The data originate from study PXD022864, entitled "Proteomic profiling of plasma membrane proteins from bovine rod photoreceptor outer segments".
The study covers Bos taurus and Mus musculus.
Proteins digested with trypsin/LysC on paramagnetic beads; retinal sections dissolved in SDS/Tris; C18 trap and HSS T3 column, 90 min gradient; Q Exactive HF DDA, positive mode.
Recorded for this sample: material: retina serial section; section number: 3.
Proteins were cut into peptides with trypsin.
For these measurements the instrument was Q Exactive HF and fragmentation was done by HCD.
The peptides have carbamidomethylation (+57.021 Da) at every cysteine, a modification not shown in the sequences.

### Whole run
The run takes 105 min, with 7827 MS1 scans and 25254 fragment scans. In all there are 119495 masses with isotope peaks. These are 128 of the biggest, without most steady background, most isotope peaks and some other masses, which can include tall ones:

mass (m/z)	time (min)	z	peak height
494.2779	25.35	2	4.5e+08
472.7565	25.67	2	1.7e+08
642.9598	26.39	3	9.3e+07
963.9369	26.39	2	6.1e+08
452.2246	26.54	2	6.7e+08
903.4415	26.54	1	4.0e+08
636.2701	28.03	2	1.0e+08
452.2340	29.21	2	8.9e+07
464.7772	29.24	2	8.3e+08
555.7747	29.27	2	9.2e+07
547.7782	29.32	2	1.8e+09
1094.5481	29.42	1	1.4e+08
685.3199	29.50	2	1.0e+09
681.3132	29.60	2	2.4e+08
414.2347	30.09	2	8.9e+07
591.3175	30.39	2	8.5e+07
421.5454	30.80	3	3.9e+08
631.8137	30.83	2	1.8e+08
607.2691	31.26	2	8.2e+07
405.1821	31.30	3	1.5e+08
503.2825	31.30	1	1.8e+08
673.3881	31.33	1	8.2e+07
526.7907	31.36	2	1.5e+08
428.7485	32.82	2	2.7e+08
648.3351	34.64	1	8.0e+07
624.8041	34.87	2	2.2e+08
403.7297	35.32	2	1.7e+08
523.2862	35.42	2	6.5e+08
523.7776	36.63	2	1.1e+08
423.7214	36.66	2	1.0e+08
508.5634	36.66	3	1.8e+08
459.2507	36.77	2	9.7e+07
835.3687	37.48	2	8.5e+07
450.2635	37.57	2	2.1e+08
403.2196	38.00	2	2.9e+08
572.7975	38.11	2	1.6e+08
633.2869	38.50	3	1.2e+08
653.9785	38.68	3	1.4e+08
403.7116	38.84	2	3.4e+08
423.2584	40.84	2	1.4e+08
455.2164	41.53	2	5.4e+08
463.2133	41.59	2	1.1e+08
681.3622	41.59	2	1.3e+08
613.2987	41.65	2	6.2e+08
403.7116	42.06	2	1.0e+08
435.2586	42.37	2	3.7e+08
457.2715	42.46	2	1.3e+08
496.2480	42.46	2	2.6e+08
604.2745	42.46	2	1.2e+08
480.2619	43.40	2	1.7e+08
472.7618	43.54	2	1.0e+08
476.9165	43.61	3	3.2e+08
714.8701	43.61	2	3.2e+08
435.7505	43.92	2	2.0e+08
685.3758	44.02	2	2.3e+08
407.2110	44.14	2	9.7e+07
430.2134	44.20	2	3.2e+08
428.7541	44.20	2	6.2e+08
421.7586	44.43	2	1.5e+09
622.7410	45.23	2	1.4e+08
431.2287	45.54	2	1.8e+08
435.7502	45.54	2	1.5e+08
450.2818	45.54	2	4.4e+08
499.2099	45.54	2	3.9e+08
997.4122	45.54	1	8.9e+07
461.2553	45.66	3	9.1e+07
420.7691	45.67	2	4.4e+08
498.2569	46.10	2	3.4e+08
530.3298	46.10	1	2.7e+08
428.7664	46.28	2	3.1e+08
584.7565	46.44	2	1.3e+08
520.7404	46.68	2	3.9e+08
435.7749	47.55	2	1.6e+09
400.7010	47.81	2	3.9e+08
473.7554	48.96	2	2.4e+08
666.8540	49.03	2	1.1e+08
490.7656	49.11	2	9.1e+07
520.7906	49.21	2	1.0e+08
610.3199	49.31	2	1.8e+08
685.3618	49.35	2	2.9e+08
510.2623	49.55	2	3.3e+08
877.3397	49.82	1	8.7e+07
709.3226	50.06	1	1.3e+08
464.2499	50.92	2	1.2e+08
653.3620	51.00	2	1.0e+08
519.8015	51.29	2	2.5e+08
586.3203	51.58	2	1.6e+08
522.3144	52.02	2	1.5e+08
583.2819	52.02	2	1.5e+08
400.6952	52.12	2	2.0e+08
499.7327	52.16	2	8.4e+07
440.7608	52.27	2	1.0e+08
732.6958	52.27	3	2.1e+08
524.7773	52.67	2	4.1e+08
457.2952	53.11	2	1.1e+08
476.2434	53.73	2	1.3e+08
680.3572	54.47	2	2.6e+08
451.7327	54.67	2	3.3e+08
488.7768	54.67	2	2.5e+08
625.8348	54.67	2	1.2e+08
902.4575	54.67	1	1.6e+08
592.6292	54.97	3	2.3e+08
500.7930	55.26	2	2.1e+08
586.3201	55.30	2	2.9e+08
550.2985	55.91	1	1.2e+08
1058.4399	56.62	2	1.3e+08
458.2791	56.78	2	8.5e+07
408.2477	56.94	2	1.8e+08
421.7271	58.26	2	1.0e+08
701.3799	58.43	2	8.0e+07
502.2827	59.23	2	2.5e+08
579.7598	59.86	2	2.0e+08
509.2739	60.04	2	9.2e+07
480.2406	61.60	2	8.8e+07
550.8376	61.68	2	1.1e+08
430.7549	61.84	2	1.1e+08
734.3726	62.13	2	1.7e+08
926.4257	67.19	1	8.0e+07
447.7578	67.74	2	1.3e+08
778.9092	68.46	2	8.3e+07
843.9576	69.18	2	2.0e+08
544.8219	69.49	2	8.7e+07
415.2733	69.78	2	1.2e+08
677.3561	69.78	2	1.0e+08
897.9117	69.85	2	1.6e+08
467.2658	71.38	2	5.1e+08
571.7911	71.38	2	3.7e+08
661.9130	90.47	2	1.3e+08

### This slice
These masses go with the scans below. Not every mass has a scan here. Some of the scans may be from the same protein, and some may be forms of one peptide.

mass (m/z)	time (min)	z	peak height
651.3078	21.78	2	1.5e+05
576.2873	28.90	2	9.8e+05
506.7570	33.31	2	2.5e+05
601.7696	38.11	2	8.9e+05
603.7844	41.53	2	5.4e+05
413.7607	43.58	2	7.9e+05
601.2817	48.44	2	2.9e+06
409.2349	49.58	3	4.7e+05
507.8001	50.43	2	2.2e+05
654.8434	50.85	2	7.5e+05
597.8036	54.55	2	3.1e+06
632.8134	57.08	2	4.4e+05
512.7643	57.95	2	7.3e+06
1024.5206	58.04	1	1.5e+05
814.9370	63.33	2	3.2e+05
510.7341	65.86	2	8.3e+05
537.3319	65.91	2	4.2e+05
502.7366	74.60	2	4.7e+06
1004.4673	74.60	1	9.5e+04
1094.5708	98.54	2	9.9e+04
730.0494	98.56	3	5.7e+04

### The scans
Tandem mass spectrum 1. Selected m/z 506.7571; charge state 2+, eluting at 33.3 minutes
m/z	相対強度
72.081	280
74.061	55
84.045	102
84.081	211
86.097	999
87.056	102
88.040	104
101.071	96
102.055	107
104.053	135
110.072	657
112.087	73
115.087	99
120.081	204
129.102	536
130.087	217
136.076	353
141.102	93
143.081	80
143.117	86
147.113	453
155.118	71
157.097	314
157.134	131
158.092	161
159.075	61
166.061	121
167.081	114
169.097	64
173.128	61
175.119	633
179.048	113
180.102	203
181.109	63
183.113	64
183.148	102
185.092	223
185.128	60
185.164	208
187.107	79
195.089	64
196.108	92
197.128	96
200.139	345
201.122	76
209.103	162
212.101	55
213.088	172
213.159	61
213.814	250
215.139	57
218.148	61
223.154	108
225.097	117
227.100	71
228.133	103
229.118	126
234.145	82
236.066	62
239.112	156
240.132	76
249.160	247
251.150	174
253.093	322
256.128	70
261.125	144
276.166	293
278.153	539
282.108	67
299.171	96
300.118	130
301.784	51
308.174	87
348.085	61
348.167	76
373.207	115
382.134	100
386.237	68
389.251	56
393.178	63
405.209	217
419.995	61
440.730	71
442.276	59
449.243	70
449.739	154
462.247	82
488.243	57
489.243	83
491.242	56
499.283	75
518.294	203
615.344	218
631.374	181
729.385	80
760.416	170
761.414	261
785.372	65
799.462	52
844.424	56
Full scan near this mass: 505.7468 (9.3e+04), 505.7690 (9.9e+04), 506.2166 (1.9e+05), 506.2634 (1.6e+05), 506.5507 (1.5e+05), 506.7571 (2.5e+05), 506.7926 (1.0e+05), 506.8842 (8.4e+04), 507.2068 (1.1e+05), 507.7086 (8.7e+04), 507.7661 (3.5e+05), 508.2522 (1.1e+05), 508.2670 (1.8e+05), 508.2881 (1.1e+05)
Candidate: DHELETLR, probability 0.99
From: Centrosome-associated protein CEP250 (Cep250, Q60952)
Peak identities:
y1: 175.12
y3: 389.25
y4: 518.29
y5: 631.37
y6: 760.42
y7++: 449.24
b2: 253.09
b3: 382.13
y1-NH3: 158.09
y7-NH3++: 440.73
b4-H2O++: 239.11
a1: 88.04
a2: 225.10
imm T: 74.06
imm E-H2O: 84.05
imm L/I: 86.10
imm E: 102.06
imm H: 110.07
imm R-NH3: 112.09

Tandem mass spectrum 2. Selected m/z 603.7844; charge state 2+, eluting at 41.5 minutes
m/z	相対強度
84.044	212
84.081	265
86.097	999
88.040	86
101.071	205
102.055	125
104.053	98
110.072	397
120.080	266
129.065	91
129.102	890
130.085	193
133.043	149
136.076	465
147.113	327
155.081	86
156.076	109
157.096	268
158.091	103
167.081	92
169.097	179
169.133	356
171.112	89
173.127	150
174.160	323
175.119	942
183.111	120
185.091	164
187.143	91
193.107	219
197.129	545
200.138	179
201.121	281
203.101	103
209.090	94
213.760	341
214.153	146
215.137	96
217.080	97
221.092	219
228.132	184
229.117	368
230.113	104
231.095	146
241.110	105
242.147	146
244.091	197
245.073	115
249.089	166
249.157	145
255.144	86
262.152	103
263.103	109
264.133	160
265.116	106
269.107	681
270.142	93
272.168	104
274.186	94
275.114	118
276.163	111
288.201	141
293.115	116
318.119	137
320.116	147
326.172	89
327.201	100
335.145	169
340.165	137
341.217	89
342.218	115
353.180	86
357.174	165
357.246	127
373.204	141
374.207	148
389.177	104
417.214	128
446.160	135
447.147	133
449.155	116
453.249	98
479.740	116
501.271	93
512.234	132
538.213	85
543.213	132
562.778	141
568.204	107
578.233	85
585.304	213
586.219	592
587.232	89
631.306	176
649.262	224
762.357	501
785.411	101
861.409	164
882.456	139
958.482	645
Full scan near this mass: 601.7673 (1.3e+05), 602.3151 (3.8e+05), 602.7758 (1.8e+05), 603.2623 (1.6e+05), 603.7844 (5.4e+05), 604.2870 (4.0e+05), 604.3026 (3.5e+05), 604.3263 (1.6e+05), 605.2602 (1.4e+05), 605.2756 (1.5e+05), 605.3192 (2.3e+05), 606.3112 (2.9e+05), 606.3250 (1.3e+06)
Candidate: M(+15.99)TPVLACQDR, probability 0.99
From: a variant or close relative of BBSome complex member BBS7 (Bbs7, Q8K2G4)
Peak identities:
y1: 175.12
y4: 578.23
y5: 649.26
y6: 762.36
y7: 861.41
y8: 958.48
y8++: 479.74
b2: 249.09
y1-NH3: 158.09
b2-CH4SO: 185.09
a2: 221.09
imm Q-NH3: 84.04
imm L/I: 86.10
imm D: 88.04
imm Q: 101.07
imm M: 104.05
imm C(cam): 133.04

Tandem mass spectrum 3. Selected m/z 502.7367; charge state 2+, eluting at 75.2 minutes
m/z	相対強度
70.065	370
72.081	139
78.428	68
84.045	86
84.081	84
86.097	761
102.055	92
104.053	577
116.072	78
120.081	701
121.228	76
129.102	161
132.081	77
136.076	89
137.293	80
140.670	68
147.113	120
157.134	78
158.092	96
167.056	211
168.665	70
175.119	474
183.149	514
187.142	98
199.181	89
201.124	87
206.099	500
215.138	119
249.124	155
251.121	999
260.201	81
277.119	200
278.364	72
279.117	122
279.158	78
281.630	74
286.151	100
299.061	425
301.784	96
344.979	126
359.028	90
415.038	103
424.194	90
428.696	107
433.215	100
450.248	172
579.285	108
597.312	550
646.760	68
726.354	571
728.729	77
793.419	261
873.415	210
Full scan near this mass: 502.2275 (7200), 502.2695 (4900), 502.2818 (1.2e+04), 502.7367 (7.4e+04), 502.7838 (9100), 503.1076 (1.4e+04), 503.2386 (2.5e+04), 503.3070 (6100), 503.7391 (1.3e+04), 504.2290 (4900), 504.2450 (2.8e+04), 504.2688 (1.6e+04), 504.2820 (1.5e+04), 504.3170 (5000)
Candidate: MFEFFQR, probability 0.99
From: Cyclic nucleotide-gated channel alpha-1 (Cnga1, P29974)
Peak identities:
y1: 175.12
y3: 450.25
y4: 597.31
y5: 726.35
y6: 873.42
b2: 279.12
y1-NH3: 158.09
y2-NH3: 286.15
y3-NH3: 433.22
y6-NH3++: 428.70
a2: 251.12
internal-FE-CO: 249.12
internal-FE: 277.12
imm E-H2O: 84.05
imm E: 102.06
imm M: 104.05
imm F: 120.08

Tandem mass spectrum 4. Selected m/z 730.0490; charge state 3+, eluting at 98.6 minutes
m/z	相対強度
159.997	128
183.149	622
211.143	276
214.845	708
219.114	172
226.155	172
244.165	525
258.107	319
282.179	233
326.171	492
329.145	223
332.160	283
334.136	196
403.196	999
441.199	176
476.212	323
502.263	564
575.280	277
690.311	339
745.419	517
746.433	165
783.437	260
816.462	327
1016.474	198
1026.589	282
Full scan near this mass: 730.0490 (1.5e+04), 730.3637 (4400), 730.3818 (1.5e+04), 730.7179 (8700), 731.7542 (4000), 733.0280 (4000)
Candidate: FADAAVDPIDFPLAPAYAVPK, probability 0.90
From: Acetyl-CoA acetyltransferase, mitochondrial (Acat1, Q8QZT1)
Peak identities:
y2: 244.17
y7: 745.42
y8: 816.46
y10: 1026.59
b2: 219.11
b3: 334.14
b5: 476.21
b6: 575.28
b7: 690.31
y2-H2O: 226.16
internal-ADA: 258.11
internal-PLA: 282.18
internal-DPI: 326.17
internal-ADAA: 329.15
internal-PAY: 332.16
internal-APAY: 403.20
internal-DPID: 441.20
internal-PAYAV: 502.26

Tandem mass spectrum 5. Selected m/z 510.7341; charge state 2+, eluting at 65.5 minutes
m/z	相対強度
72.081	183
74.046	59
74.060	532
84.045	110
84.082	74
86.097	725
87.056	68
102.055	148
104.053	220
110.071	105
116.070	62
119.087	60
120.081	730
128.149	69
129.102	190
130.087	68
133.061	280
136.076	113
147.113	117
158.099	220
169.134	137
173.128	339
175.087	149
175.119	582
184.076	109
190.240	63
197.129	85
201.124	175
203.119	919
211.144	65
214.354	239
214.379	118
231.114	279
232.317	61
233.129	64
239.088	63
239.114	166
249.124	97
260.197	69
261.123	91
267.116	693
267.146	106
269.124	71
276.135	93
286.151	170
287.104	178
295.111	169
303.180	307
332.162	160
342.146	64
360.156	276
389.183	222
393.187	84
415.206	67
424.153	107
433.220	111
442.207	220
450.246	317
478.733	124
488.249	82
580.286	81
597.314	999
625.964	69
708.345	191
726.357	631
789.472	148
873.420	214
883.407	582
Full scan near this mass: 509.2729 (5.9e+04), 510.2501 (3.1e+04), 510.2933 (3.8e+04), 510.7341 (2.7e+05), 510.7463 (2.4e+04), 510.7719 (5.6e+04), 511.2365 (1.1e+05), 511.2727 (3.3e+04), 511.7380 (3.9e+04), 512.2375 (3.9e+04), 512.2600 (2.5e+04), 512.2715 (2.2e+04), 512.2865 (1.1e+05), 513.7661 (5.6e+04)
Against scan 3, the neutral mass is about 15.99 Da heavier. Shared peaks include scan 3's y1, y3, y4, y5 and y6. Moved by the same mass: that scan's b2 to 295.11.
Candidate: M(+15.99)FEFFQR, probability 0.99
From: Cyclic nucleotide-gated channel alpha-1 (Cnga1, P29974)
Peak identities:
y1: 175.12
y2: 303.18
y3: 450.25
y4: 597.31
y5: 726.36
y6: 873.42
b2: 295.11
b3: 424.15
y2-NH3: 286.15
y3-NH3: 433.22
y4-NH3: 580.29
y5-H2O: 708.35
b2-CH4SO: 231.11
b3-CH4SO: 360.16
a2: 267.12
prec-CH4SO++: 478.73
imm E-H2O: 84.05
imm E: 102.06
imm M: 104.05
imm F: 120.08

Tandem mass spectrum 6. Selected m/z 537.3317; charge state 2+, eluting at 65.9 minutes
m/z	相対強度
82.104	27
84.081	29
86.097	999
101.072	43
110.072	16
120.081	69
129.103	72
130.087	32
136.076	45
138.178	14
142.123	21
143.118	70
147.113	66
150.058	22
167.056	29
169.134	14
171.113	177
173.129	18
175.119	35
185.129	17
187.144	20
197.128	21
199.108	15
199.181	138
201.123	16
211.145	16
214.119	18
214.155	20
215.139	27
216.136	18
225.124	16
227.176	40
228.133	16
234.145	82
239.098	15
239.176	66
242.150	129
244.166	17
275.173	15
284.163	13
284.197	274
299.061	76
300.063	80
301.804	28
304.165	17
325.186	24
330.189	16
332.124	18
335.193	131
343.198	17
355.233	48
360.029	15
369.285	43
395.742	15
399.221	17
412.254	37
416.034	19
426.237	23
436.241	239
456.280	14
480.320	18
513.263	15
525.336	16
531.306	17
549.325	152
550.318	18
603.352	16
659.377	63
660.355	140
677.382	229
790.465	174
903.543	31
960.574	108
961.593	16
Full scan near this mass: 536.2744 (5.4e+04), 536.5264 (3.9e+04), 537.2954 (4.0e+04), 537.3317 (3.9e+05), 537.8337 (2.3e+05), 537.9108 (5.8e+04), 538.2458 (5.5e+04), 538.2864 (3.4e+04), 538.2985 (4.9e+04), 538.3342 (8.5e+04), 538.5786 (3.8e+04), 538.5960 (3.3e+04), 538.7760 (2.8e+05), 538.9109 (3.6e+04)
Candidate: LGLIQITTSK, probability 0.99
From: BBSome complex member BBS7 (Bbs7, Q8K2G4)
Peak identities:
y1: 147.11
y2: 234.15
y3: 335.19
y4: 436.24
y5: 549.33
y6: 677.38
y7: 790.47
y7++: 395.74
y8: 903.54
y9: 960.57
b2: 171.11
b3: 284.20
b5: 525.34
y1-H2O: 129.10
y1-NH3: 130.09
y2-H2O: 216.14
y6-H2O: 659.38
y6-NH3: 660.36
y6-H2O++: 330.19
a2: 143.12
internal-IT-CO: 187.14
internal-IT-H2O: 197.13
internal-LI-CO: 199.18
internal-IQ-CO: 214.16
internal-IT: 215.14
internal-LI: 227.18
internal-IQ: 242.15
internal-QIT-H2O: 325.19
internal-QIT: 343.20
internal-LIQ: 355.23
internal-GLIQ: 412.25
internal-IQIT: 456.28
imm K-NH3: 84.08
imm L/I: 86.10
imm Q: 101.07

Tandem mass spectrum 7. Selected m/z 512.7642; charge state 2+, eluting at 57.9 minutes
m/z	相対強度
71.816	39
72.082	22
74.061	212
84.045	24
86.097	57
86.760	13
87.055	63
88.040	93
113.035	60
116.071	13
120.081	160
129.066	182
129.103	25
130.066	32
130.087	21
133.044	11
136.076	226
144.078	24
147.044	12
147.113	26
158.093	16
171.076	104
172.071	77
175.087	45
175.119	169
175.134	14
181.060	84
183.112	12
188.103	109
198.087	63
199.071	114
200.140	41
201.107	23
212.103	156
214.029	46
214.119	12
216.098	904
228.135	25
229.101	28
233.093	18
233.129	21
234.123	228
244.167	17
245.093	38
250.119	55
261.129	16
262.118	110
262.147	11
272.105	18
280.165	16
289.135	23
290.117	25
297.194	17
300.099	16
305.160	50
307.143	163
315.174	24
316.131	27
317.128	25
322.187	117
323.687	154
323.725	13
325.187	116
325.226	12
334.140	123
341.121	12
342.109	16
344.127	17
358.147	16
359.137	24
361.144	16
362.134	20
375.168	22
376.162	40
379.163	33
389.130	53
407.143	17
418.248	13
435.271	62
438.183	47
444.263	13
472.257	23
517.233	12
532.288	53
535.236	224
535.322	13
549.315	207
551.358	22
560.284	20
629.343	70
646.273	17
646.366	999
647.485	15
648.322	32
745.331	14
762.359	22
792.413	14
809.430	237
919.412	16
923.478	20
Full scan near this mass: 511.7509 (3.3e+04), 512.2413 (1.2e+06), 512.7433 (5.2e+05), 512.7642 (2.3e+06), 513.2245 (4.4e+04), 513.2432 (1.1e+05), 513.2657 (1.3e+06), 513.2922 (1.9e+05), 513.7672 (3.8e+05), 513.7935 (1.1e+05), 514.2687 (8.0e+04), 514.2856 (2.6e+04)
Candidate: TNYPNIFR, probability 0.99
From: Cyclic nucleotide-gated channel alpha-1 (Cnga1, P29974)
Peak identities:
y1: 175.12
y2: 322.19
y3: 435.27
y4: 549.32
y5: 646.37
y5++: 323.69
y6: 809.43
y7: 923.48
b2: 216.10
b3: 379.16
y1-NH3: 158.09
y2-NH3: 305.16
y3-NH3: 418.25
y4-NH3: 532.29
y5-NH3: 629.34
y5-NH3++: 315.17
b2-H2O: 198.09
b2-NH3: 199.07
b3-NH3: 362.13
a1: 74.06
a2: 188.10
internal-NI-CO: 200.14
internal-PN: 212.10
internal-NI: 228.14
internal-PNI: 325.19
internal-NYP: 375.17
internal-PNIF: 472.26
imm L/I: 86.10
imm N: 87.06
imm F: 120.08
imm Y: 136.08
Probably co-isolated: NFNLPMCK, charge 2, m/z 512.24; its peaks: y1 147.11, b2 262.12, y2 307.14, b3 376.16, y3 438.18, y4 535.24, y5 648.32, y6 762.36

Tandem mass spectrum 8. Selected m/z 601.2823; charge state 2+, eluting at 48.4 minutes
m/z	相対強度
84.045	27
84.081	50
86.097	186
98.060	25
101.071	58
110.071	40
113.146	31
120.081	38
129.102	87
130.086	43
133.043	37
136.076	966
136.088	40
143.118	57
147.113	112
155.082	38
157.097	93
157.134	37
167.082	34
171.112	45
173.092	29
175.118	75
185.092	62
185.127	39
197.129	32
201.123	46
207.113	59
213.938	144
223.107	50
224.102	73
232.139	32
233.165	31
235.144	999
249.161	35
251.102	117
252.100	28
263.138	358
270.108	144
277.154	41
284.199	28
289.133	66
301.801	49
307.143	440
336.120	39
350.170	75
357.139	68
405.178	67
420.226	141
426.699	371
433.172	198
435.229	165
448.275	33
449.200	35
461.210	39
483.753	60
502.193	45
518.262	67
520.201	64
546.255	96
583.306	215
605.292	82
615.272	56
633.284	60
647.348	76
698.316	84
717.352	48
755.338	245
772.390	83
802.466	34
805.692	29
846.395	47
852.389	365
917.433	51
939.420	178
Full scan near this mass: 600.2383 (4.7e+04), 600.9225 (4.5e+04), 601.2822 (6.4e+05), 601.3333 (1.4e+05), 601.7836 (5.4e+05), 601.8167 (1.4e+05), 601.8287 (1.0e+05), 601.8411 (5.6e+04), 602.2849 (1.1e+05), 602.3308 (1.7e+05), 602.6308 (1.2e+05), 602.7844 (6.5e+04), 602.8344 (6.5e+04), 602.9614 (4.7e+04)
Candidate: VYSPGDYICK, probability 0.99
From: Cyclic nucleotide-gated channel alpha-1 (Cnga1, P29974)
Peak identities:
y1: 147.11
y2: 307.14
y3: 420.23
y5: 698.32
y6: 755.34
y7: 852.39
y7++: 426.70
y8: 939.42
b2: 263.14
b3: 350.17
y1-H2O: 129.10
y1-NH3: 130.09
y2-H2O: 289.13
y8-H2O++: 461.21
a2: 235.14
internal-PG: 155.08
internal-SP-CO: 157.10
internal-SP-H2O: 167.08
internal-SP: 185.09
internal-YS-CO: 223.11
internal-YI-CO: 249.16
internal-YS: 251.10
internal-PGD: 270.11
internal-YI: 277.15
internal-GDY: 336.12
internal-SPGD: 357.14
internal-YSPG: 405.18
internal-PGDY: 433.17
internal-GDYI: 449.20
internal-PGDYI: 546.26
imm K-NH3: 84.08
imm L/I: 86.10
imm C(cam): 133.04
imm Y: 136.08

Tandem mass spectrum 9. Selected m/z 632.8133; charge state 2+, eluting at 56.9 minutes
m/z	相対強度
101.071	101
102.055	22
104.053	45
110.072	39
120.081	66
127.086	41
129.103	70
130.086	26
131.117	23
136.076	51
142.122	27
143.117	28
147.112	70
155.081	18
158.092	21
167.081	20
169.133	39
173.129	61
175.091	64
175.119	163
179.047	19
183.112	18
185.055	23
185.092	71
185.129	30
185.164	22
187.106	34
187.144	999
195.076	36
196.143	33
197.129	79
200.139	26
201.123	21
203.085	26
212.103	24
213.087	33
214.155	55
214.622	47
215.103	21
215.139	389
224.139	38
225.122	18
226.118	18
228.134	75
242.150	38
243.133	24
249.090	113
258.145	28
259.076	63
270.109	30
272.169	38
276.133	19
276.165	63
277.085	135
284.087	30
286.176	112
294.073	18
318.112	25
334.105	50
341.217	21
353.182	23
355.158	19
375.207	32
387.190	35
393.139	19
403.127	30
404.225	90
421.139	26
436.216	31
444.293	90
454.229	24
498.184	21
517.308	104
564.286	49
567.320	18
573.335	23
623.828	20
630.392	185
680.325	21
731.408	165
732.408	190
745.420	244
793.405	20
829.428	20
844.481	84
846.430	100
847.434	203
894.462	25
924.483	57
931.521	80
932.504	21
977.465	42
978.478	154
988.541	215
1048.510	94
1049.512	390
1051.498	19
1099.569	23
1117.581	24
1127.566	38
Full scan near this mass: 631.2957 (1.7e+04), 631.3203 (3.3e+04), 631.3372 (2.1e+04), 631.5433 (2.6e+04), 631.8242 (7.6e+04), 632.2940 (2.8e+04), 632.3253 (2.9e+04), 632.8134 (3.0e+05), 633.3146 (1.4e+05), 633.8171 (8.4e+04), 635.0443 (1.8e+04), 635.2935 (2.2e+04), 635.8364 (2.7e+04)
Candidate: M(+15.99)EGSVDLLQTR, probability 0.99
From: Cyclic nucleotide-gated channel alpha-1 (Cnga1, P29974)
Peak identities:
y1: 175.12
y2: 276.17
y3: 404.23
y4: 517.31
y5: 630.39
y6: 745.42
y7: 844.48
y8: 931.52
y9: 988.54
y10: 1117.58
b2: 277.09
b3: 334.11
b4: 421.14
y1-NH3: 158.09
y10-H2O: 1099.57
b2-CH4SO: 213.09
b2-H2O: 259.08
b3-CH4SO: 270.11
b4-H2O: 403.13
a2: 249.09
imm Q: 101.07
imm E: 102.06
imm M: 104.05

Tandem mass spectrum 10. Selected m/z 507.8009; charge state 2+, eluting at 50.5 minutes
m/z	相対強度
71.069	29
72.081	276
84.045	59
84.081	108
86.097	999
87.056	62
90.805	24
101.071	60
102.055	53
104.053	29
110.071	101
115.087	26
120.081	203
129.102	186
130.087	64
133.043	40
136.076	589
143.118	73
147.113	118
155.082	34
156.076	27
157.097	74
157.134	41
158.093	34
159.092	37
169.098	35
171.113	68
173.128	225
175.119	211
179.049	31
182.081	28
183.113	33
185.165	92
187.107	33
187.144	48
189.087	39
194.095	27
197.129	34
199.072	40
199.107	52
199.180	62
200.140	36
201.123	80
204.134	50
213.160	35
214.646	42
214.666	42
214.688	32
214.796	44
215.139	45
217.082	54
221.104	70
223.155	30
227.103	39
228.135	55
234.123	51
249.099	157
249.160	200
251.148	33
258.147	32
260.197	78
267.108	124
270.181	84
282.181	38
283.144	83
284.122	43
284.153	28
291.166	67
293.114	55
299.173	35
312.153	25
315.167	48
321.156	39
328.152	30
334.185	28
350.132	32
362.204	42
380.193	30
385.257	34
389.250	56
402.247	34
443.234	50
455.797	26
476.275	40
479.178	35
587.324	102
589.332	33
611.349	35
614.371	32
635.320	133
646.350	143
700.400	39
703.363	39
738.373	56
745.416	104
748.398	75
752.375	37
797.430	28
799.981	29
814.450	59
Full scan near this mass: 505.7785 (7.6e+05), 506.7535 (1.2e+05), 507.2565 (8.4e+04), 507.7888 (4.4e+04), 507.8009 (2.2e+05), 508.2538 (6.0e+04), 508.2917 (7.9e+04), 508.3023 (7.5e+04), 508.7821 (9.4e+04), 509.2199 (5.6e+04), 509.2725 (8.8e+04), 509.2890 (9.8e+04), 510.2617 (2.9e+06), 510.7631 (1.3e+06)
Candidate: VGIVGNLASGK, probability 0.99
From: Arf-GAP with GTPase, ANK repeat and PH domain-containing protein 1 (Agap1, Q8BXK8)
Peak identities:
y1: 147.11
y2: 204.13
y3: 291.17
y4: 362.20
y6: 589.33
y7: 646.35
y8: 745.42
b2: 157.10
b3: 270.18
y1-NH3: 130.09
y2-NH3: 187.11
y7-NH3++: 315.17
a2: 129.10
internal-NLA: 299.17
imm V: 72.08
imm K-NH3: 84.08
imm L/I: 86.10
imm N: 87.06

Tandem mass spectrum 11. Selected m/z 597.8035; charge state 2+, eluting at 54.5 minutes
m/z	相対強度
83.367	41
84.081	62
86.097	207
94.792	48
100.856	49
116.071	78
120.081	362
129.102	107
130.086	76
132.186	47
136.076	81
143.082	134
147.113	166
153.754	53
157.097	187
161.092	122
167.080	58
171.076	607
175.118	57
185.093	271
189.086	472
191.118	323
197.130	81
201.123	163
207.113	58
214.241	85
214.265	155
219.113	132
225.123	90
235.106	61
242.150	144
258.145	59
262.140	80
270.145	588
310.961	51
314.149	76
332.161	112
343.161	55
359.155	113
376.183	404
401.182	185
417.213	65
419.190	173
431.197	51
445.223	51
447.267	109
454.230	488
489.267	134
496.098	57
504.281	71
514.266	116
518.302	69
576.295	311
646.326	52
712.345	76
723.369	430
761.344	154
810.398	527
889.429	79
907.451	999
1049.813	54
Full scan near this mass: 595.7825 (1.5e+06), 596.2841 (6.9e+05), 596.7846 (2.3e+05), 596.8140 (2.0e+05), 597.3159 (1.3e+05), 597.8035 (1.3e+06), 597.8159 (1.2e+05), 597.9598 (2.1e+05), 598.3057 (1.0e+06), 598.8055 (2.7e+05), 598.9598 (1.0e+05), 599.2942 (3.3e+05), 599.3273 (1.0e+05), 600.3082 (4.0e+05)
Candidate: STVPSFSINDK, probability 0.99
From: BBSome complex member BBS7 (Bbs7, Q8K2G4)
Peak identities:
y1: 147.11
y2: 262.14
y3: 376.18
y4: 489.27
y5: 576.30
y6: 723.37
y7: 810.40
y8: 907.45
y8++: 454.23
b2: 189.09
y1-H2O: 129.10
y1-NH3: 130.09
y3-NH3: 359.16
y8-H2O++: 445.22
b2-H2O: 171.08
b3-H2O: 270.15
a2: 161.09
internal-PS-CO: 157.10
internal-PS-H2O: 167.08
internal-PS: 185.09
internal-VP: 197.13
internal-TV: 201.12
internal-SF-CO: 207.11
internal-SF: 235.11
internal-PSF-H2O: 314.15
internal-PSF: 332.16
internal-IND: 343.16
internal-PSFS: 419.19
imm K-NH3: 84.08
imm L/I: 86.10
imm F: 120.08

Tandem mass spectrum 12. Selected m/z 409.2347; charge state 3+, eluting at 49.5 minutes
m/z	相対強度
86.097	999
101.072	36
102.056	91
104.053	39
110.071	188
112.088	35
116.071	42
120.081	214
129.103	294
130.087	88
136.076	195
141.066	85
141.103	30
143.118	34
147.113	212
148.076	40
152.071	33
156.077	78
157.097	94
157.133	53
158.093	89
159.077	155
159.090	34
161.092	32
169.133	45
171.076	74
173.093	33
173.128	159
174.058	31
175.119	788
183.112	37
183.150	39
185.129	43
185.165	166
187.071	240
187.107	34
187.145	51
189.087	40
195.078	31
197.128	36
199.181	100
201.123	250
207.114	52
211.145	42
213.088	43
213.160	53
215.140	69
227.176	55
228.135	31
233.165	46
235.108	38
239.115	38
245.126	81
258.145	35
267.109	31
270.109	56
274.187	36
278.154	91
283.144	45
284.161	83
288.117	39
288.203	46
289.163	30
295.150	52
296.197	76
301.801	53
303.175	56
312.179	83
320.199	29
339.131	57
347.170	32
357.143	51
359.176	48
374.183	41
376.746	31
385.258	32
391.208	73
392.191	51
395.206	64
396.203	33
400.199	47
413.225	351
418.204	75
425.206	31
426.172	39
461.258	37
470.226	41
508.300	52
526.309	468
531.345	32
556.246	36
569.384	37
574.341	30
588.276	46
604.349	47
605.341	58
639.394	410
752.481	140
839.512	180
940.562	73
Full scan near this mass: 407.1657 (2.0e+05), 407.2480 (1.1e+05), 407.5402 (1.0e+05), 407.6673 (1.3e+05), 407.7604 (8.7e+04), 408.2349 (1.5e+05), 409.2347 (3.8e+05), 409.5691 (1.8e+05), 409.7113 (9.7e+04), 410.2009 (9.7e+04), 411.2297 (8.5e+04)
Candidate: VGETSLLLTHR, probability 0.99
From: Centrosome-associated protein CEP250 (Cep250, Q60952)
Peak identities:
y1: 175.12
y2: 312.18
y3: 413.23
y3++: 207.11
y4: 526.31
y5: 639.39
y5++: 320.20
y6: 752.48
y6++: 376.75
y7: 839.51
y8: 940.56
b2: 157.10
y1-NH3: 158.09
y2-NH3: 295.15
y2-NH3++: 148.08
y3-NH3: 396.20
y4-H2O: 508.30
a2: 129.10
a3: 258.15
internal-GE-CO: 159.08
internal-TS-CO: 161.09
internal-TS-H2O: 171.08
internal-SL-CO: 173.13
internal-SL-H2O: 183.11
internal-GE: 187.07
internal-LT-CO: 187.15
internal-TS: 189.09
internal-LT-H2O: 197.13
internal-LL-CO: 199.18
internal-SL: 201.12
internal-LT: 215.14
internal-LL: 227.18
internal-TH: 239.12
internal-GET-H2O: 270.11
internal-GET: 288.12
imm L/I: 86.10
imm E: 102.06
imm H: 110.07
imm R-NH3: 112.09

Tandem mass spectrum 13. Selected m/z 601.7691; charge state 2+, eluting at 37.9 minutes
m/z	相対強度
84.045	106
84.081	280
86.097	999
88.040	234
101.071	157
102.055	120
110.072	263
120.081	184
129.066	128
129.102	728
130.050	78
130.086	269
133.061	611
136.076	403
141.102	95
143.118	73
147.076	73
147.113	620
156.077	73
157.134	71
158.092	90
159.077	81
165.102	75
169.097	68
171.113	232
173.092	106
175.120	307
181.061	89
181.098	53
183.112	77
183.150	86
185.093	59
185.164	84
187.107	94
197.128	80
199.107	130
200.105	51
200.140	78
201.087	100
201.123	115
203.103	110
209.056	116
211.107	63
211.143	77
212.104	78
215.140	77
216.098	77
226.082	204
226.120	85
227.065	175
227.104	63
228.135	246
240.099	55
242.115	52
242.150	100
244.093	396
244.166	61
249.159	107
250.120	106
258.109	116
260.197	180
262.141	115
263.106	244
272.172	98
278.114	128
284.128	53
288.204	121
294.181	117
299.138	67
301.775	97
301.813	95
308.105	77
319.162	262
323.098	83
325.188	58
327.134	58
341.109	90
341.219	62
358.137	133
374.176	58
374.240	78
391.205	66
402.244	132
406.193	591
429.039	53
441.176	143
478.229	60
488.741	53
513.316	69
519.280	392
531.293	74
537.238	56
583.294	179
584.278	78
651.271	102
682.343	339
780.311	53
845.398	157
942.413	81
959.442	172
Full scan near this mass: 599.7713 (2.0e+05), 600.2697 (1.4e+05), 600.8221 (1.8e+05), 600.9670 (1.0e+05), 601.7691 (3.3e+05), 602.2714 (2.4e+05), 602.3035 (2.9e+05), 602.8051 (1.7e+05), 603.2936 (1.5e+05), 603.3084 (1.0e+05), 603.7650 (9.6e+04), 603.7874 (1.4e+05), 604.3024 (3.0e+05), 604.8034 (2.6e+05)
Candidate: DQNYYLSGDK, probability 0.99
From: BBSome complex member BBS7 (Bbs7, Q8K2G4)
Peak identities:
y1: 147.11
y2: 262.14
y3: 319.16
y4: 406.19
y5: 519.28
y6: 682.34
y7: 845.40
y8: 959.44
b2: 244.09
b3: 358.14
y1-H2O: 129.10
y1-NH3: 130.09
y8-NH3: 942.41
b2-H2O: 226.08
b2-NH3: 227.07
b3-NH3: 341.11
b6-NH3: 780.31
a1: 88.04
a2: 216.10
internal-NYY: 441.18
imm Q-NH3: 84.05
imm K-NH3: 84.08
imm L/I: 86.10
imm Q: 101.07
imm Y: 136.08

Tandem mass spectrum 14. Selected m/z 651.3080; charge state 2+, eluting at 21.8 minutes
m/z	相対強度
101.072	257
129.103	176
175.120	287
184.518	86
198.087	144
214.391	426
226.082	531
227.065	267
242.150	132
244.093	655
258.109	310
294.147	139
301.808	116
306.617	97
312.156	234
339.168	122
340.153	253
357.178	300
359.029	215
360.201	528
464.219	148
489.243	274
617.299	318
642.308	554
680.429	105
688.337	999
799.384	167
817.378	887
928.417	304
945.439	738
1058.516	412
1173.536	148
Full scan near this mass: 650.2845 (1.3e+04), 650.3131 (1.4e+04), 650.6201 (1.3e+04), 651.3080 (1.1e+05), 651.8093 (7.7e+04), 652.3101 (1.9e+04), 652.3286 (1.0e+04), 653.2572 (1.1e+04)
Candidate: QDIQEAQEGQR, probability 0.99
From: Centrosome-associated protein CEP250 (Cep250, Q60952)
Peak identities:
y1: 175.12
y3: 360.20
y4: 489.24
y5: 617.30
y6: 688.34
y7: 817.38
y8: 945.44
y9: 1058.52
b2: 244.09
b3: 357.18
y8-NH3: 928.42
y8-H2O++: 464.22
b2-H2O: 226.08
b2-NH3: 227.07
b3-H2O: 339.17
b3-NH3: 340.15
a1: 101.07
prec-H2O++: 642.31
internal-IQ: 242.15
internal-QE: 258.11

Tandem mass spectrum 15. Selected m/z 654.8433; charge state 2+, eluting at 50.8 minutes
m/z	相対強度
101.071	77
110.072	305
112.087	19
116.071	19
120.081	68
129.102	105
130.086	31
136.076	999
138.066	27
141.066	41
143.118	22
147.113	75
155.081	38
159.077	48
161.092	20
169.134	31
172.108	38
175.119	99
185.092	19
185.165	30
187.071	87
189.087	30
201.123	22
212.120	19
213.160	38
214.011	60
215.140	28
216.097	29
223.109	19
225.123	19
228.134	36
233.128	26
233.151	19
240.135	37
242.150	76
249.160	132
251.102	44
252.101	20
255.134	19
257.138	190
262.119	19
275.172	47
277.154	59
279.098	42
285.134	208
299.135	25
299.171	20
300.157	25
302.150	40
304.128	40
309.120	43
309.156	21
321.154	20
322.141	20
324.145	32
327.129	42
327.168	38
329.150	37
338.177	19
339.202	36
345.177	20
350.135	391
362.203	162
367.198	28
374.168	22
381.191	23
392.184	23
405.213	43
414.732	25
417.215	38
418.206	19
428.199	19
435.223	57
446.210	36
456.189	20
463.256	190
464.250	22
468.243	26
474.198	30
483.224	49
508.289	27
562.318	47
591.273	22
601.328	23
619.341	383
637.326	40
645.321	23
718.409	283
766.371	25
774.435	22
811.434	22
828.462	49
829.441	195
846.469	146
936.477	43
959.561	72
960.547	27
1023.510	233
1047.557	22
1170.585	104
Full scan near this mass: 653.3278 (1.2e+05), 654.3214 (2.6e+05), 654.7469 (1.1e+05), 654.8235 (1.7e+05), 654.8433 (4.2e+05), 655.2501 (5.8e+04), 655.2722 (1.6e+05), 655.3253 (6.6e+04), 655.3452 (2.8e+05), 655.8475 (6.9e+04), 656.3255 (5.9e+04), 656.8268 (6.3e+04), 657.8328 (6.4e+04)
Candidate: ADYLQVGVTSQK, probability 0.99
From: BBSome complex member BBS7 (Bbs7, Q8K2G4)
Peak identities:
y1: 147.11
y2: 275.17
y3: 362.20
y4: 463.26
y5: 562.32
y6: 619.34
y7: 718.41
y8: 846.47
y9: 959.56
b2: 187.07
b3: 350.14
b5: 591.27
y1-H2O: 129.10
y1-NH3: 130.09
y3-NH3: 345.18
y6-H2O: 601.33
y8-H2O: 828.46
y8-NH3: 829.44
y8-H2O++: 414.73
a2: 159.08
a3: 322.14
internal-TS-CO: 161.09
internal-TS: 189.09
internal-VT: 201.12
internal-SQ: 216.10
internal-QV: 228.13
internal-LQ: 242.15
internal-YL-CO: 249.16
internal-DY-CO: 251.10
internal-YL: 277.15
internal-DY: 279.10
internal-DYL: 392.18
internal-YLQ: 405.21
imm Q: 101.07
imm Y: 136.08

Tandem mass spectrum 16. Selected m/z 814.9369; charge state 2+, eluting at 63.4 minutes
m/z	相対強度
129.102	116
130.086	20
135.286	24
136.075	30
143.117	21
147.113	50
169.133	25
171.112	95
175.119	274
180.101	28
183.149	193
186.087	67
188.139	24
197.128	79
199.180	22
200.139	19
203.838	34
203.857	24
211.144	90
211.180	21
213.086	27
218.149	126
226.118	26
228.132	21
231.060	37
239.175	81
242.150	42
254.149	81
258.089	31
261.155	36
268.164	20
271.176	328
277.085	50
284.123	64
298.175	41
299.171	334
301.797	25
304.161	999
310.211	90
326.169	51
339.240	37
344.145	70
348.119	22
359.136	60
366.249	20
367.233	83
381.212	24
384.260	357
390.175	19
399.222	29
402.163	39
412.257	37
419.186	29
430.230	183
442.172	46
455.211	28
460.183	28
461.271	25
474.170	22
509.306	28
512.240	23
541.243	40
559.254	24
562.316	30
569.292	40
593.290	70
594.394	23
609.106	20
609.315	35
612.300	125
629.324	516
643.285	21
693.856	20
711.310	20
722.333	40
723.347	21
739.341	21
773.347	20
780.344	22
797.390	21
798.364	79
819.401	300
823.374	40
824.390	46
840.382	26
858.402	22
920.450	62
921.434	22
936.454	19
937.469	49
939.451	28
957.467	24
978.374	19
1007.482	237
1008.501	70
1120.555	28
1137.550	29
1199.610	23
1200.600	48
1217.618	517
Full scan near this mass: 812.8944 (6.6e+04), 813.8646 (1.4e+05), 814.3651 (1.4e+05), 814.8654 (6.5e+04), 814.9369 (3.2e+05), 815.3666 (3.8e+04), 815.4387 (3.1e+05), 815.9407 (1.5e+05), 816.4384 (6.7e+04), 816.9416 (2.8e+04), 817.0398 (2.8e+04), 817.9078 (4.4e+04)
Candidate: LGAGLPISTPCTTVNK, probability 0.99
From: Acetyl-CoA acetyltransferase, mitochondrial (Acat1, Q8QZT1)
Peak identities:
y1: 147.11
y2: 261.16
y4: 461.27
y5: 562.32
y7: 819.40
y8: 920.45
y9: 1007.48
y10: 1120.56
y11: 1217.62
y11++: 609.32
b2: 171.11
b3: 242.15
b4: 299.17
b5: 412.26
b6: 509.31
y1-H2O: 129.10
y1-NH3: 130.09
y11-H2O: 1199.61
y11-NH3: 1200.60
a2: 143.12
a4: 271.18
a5: 384.26
internal-GAG: 186.09
internal-GLP: 268.16
internal-PIS: 298.18
internal-TPC: 359.14
internal-PIST: 399.22
internal-TPCT: 460.18
internal-PCTTV: 559.25

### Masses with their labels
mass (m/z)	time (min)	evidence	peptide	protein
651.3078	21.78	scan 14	QDIQEAQEGQR	Cep250
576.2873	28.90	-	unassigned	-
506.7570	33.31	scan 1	DHELETLR	Cep250
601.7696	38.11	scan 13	DQNYYLSGDK	Bbs7
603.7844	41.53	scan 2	M(+15.99)TPVLACQDR	a variant or close relative of Bbs7
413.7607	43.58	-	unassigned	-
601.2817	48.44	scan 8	VYSPGDYICK	Cnga1
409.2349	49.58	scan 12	VGETSLLLTHR	Cep250
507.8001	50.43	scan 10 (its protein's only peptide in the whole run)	VGIVGNLASGK	Agap1 (rests on one peptide)
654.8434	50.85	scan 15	ADYLQVGVTSQK	Bbs7
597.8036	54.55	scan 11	STVPSFSINDK	Bbs7
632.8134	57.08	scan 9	M(+15.99)EGSVDLLQTR	Cnga1
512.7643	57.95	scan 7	TNYPNIFR	Cnga1
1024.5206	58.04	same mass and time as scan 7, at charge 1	TNYPNIFR	Cnga1
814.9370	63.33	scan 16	LGAGLPISTPCTTVNK	Acat1
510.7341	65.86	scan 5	M(+15.99)FEFFQR	Cnga1
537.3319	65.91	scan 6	LGLIQITTSK	Bbs7
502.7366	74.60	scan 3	MFEFFQR	Cnga1
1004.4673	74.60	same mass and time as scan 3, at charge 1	MFEFFQR	Cnga1
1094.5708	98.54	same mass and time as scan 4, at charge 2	FADAAVDPIDFPLAPAYAVPK	Acat1
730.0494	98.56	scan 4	FADAAVDPIDFPLAPAYAVPK	Acat1

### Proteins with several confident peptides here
- Scans 1, 12 and 14: 3 peptides of Centrosome-associated protein CEP250 (Cep250, Q60952). These scans cover residues 1081-1091, 1758-1768 and 1808-1815 of its 2414 residues.
- Scans 2, 6, 11, 13 and 15: 5 peptides of BBSome complex member BBS7 (Bbs7, Q8K2G4) or of its close relatives.
- Scans 3, 5, 7, 8 and 9: 4 peptides of Cyclic nucleotide-gated channel alpha-1 (Cnga1, P29974). These scans cover residues 273-279, 284-291, 491-500 and 622-632 of its 684 residues.
- Scans 4 and 16: 2 peptides of Acetyl-CoA acetyltransferase, mitochondrial (Acat1, Q8QZT1). These scans cover residues 106-121 and 312-332 of its 424 residues.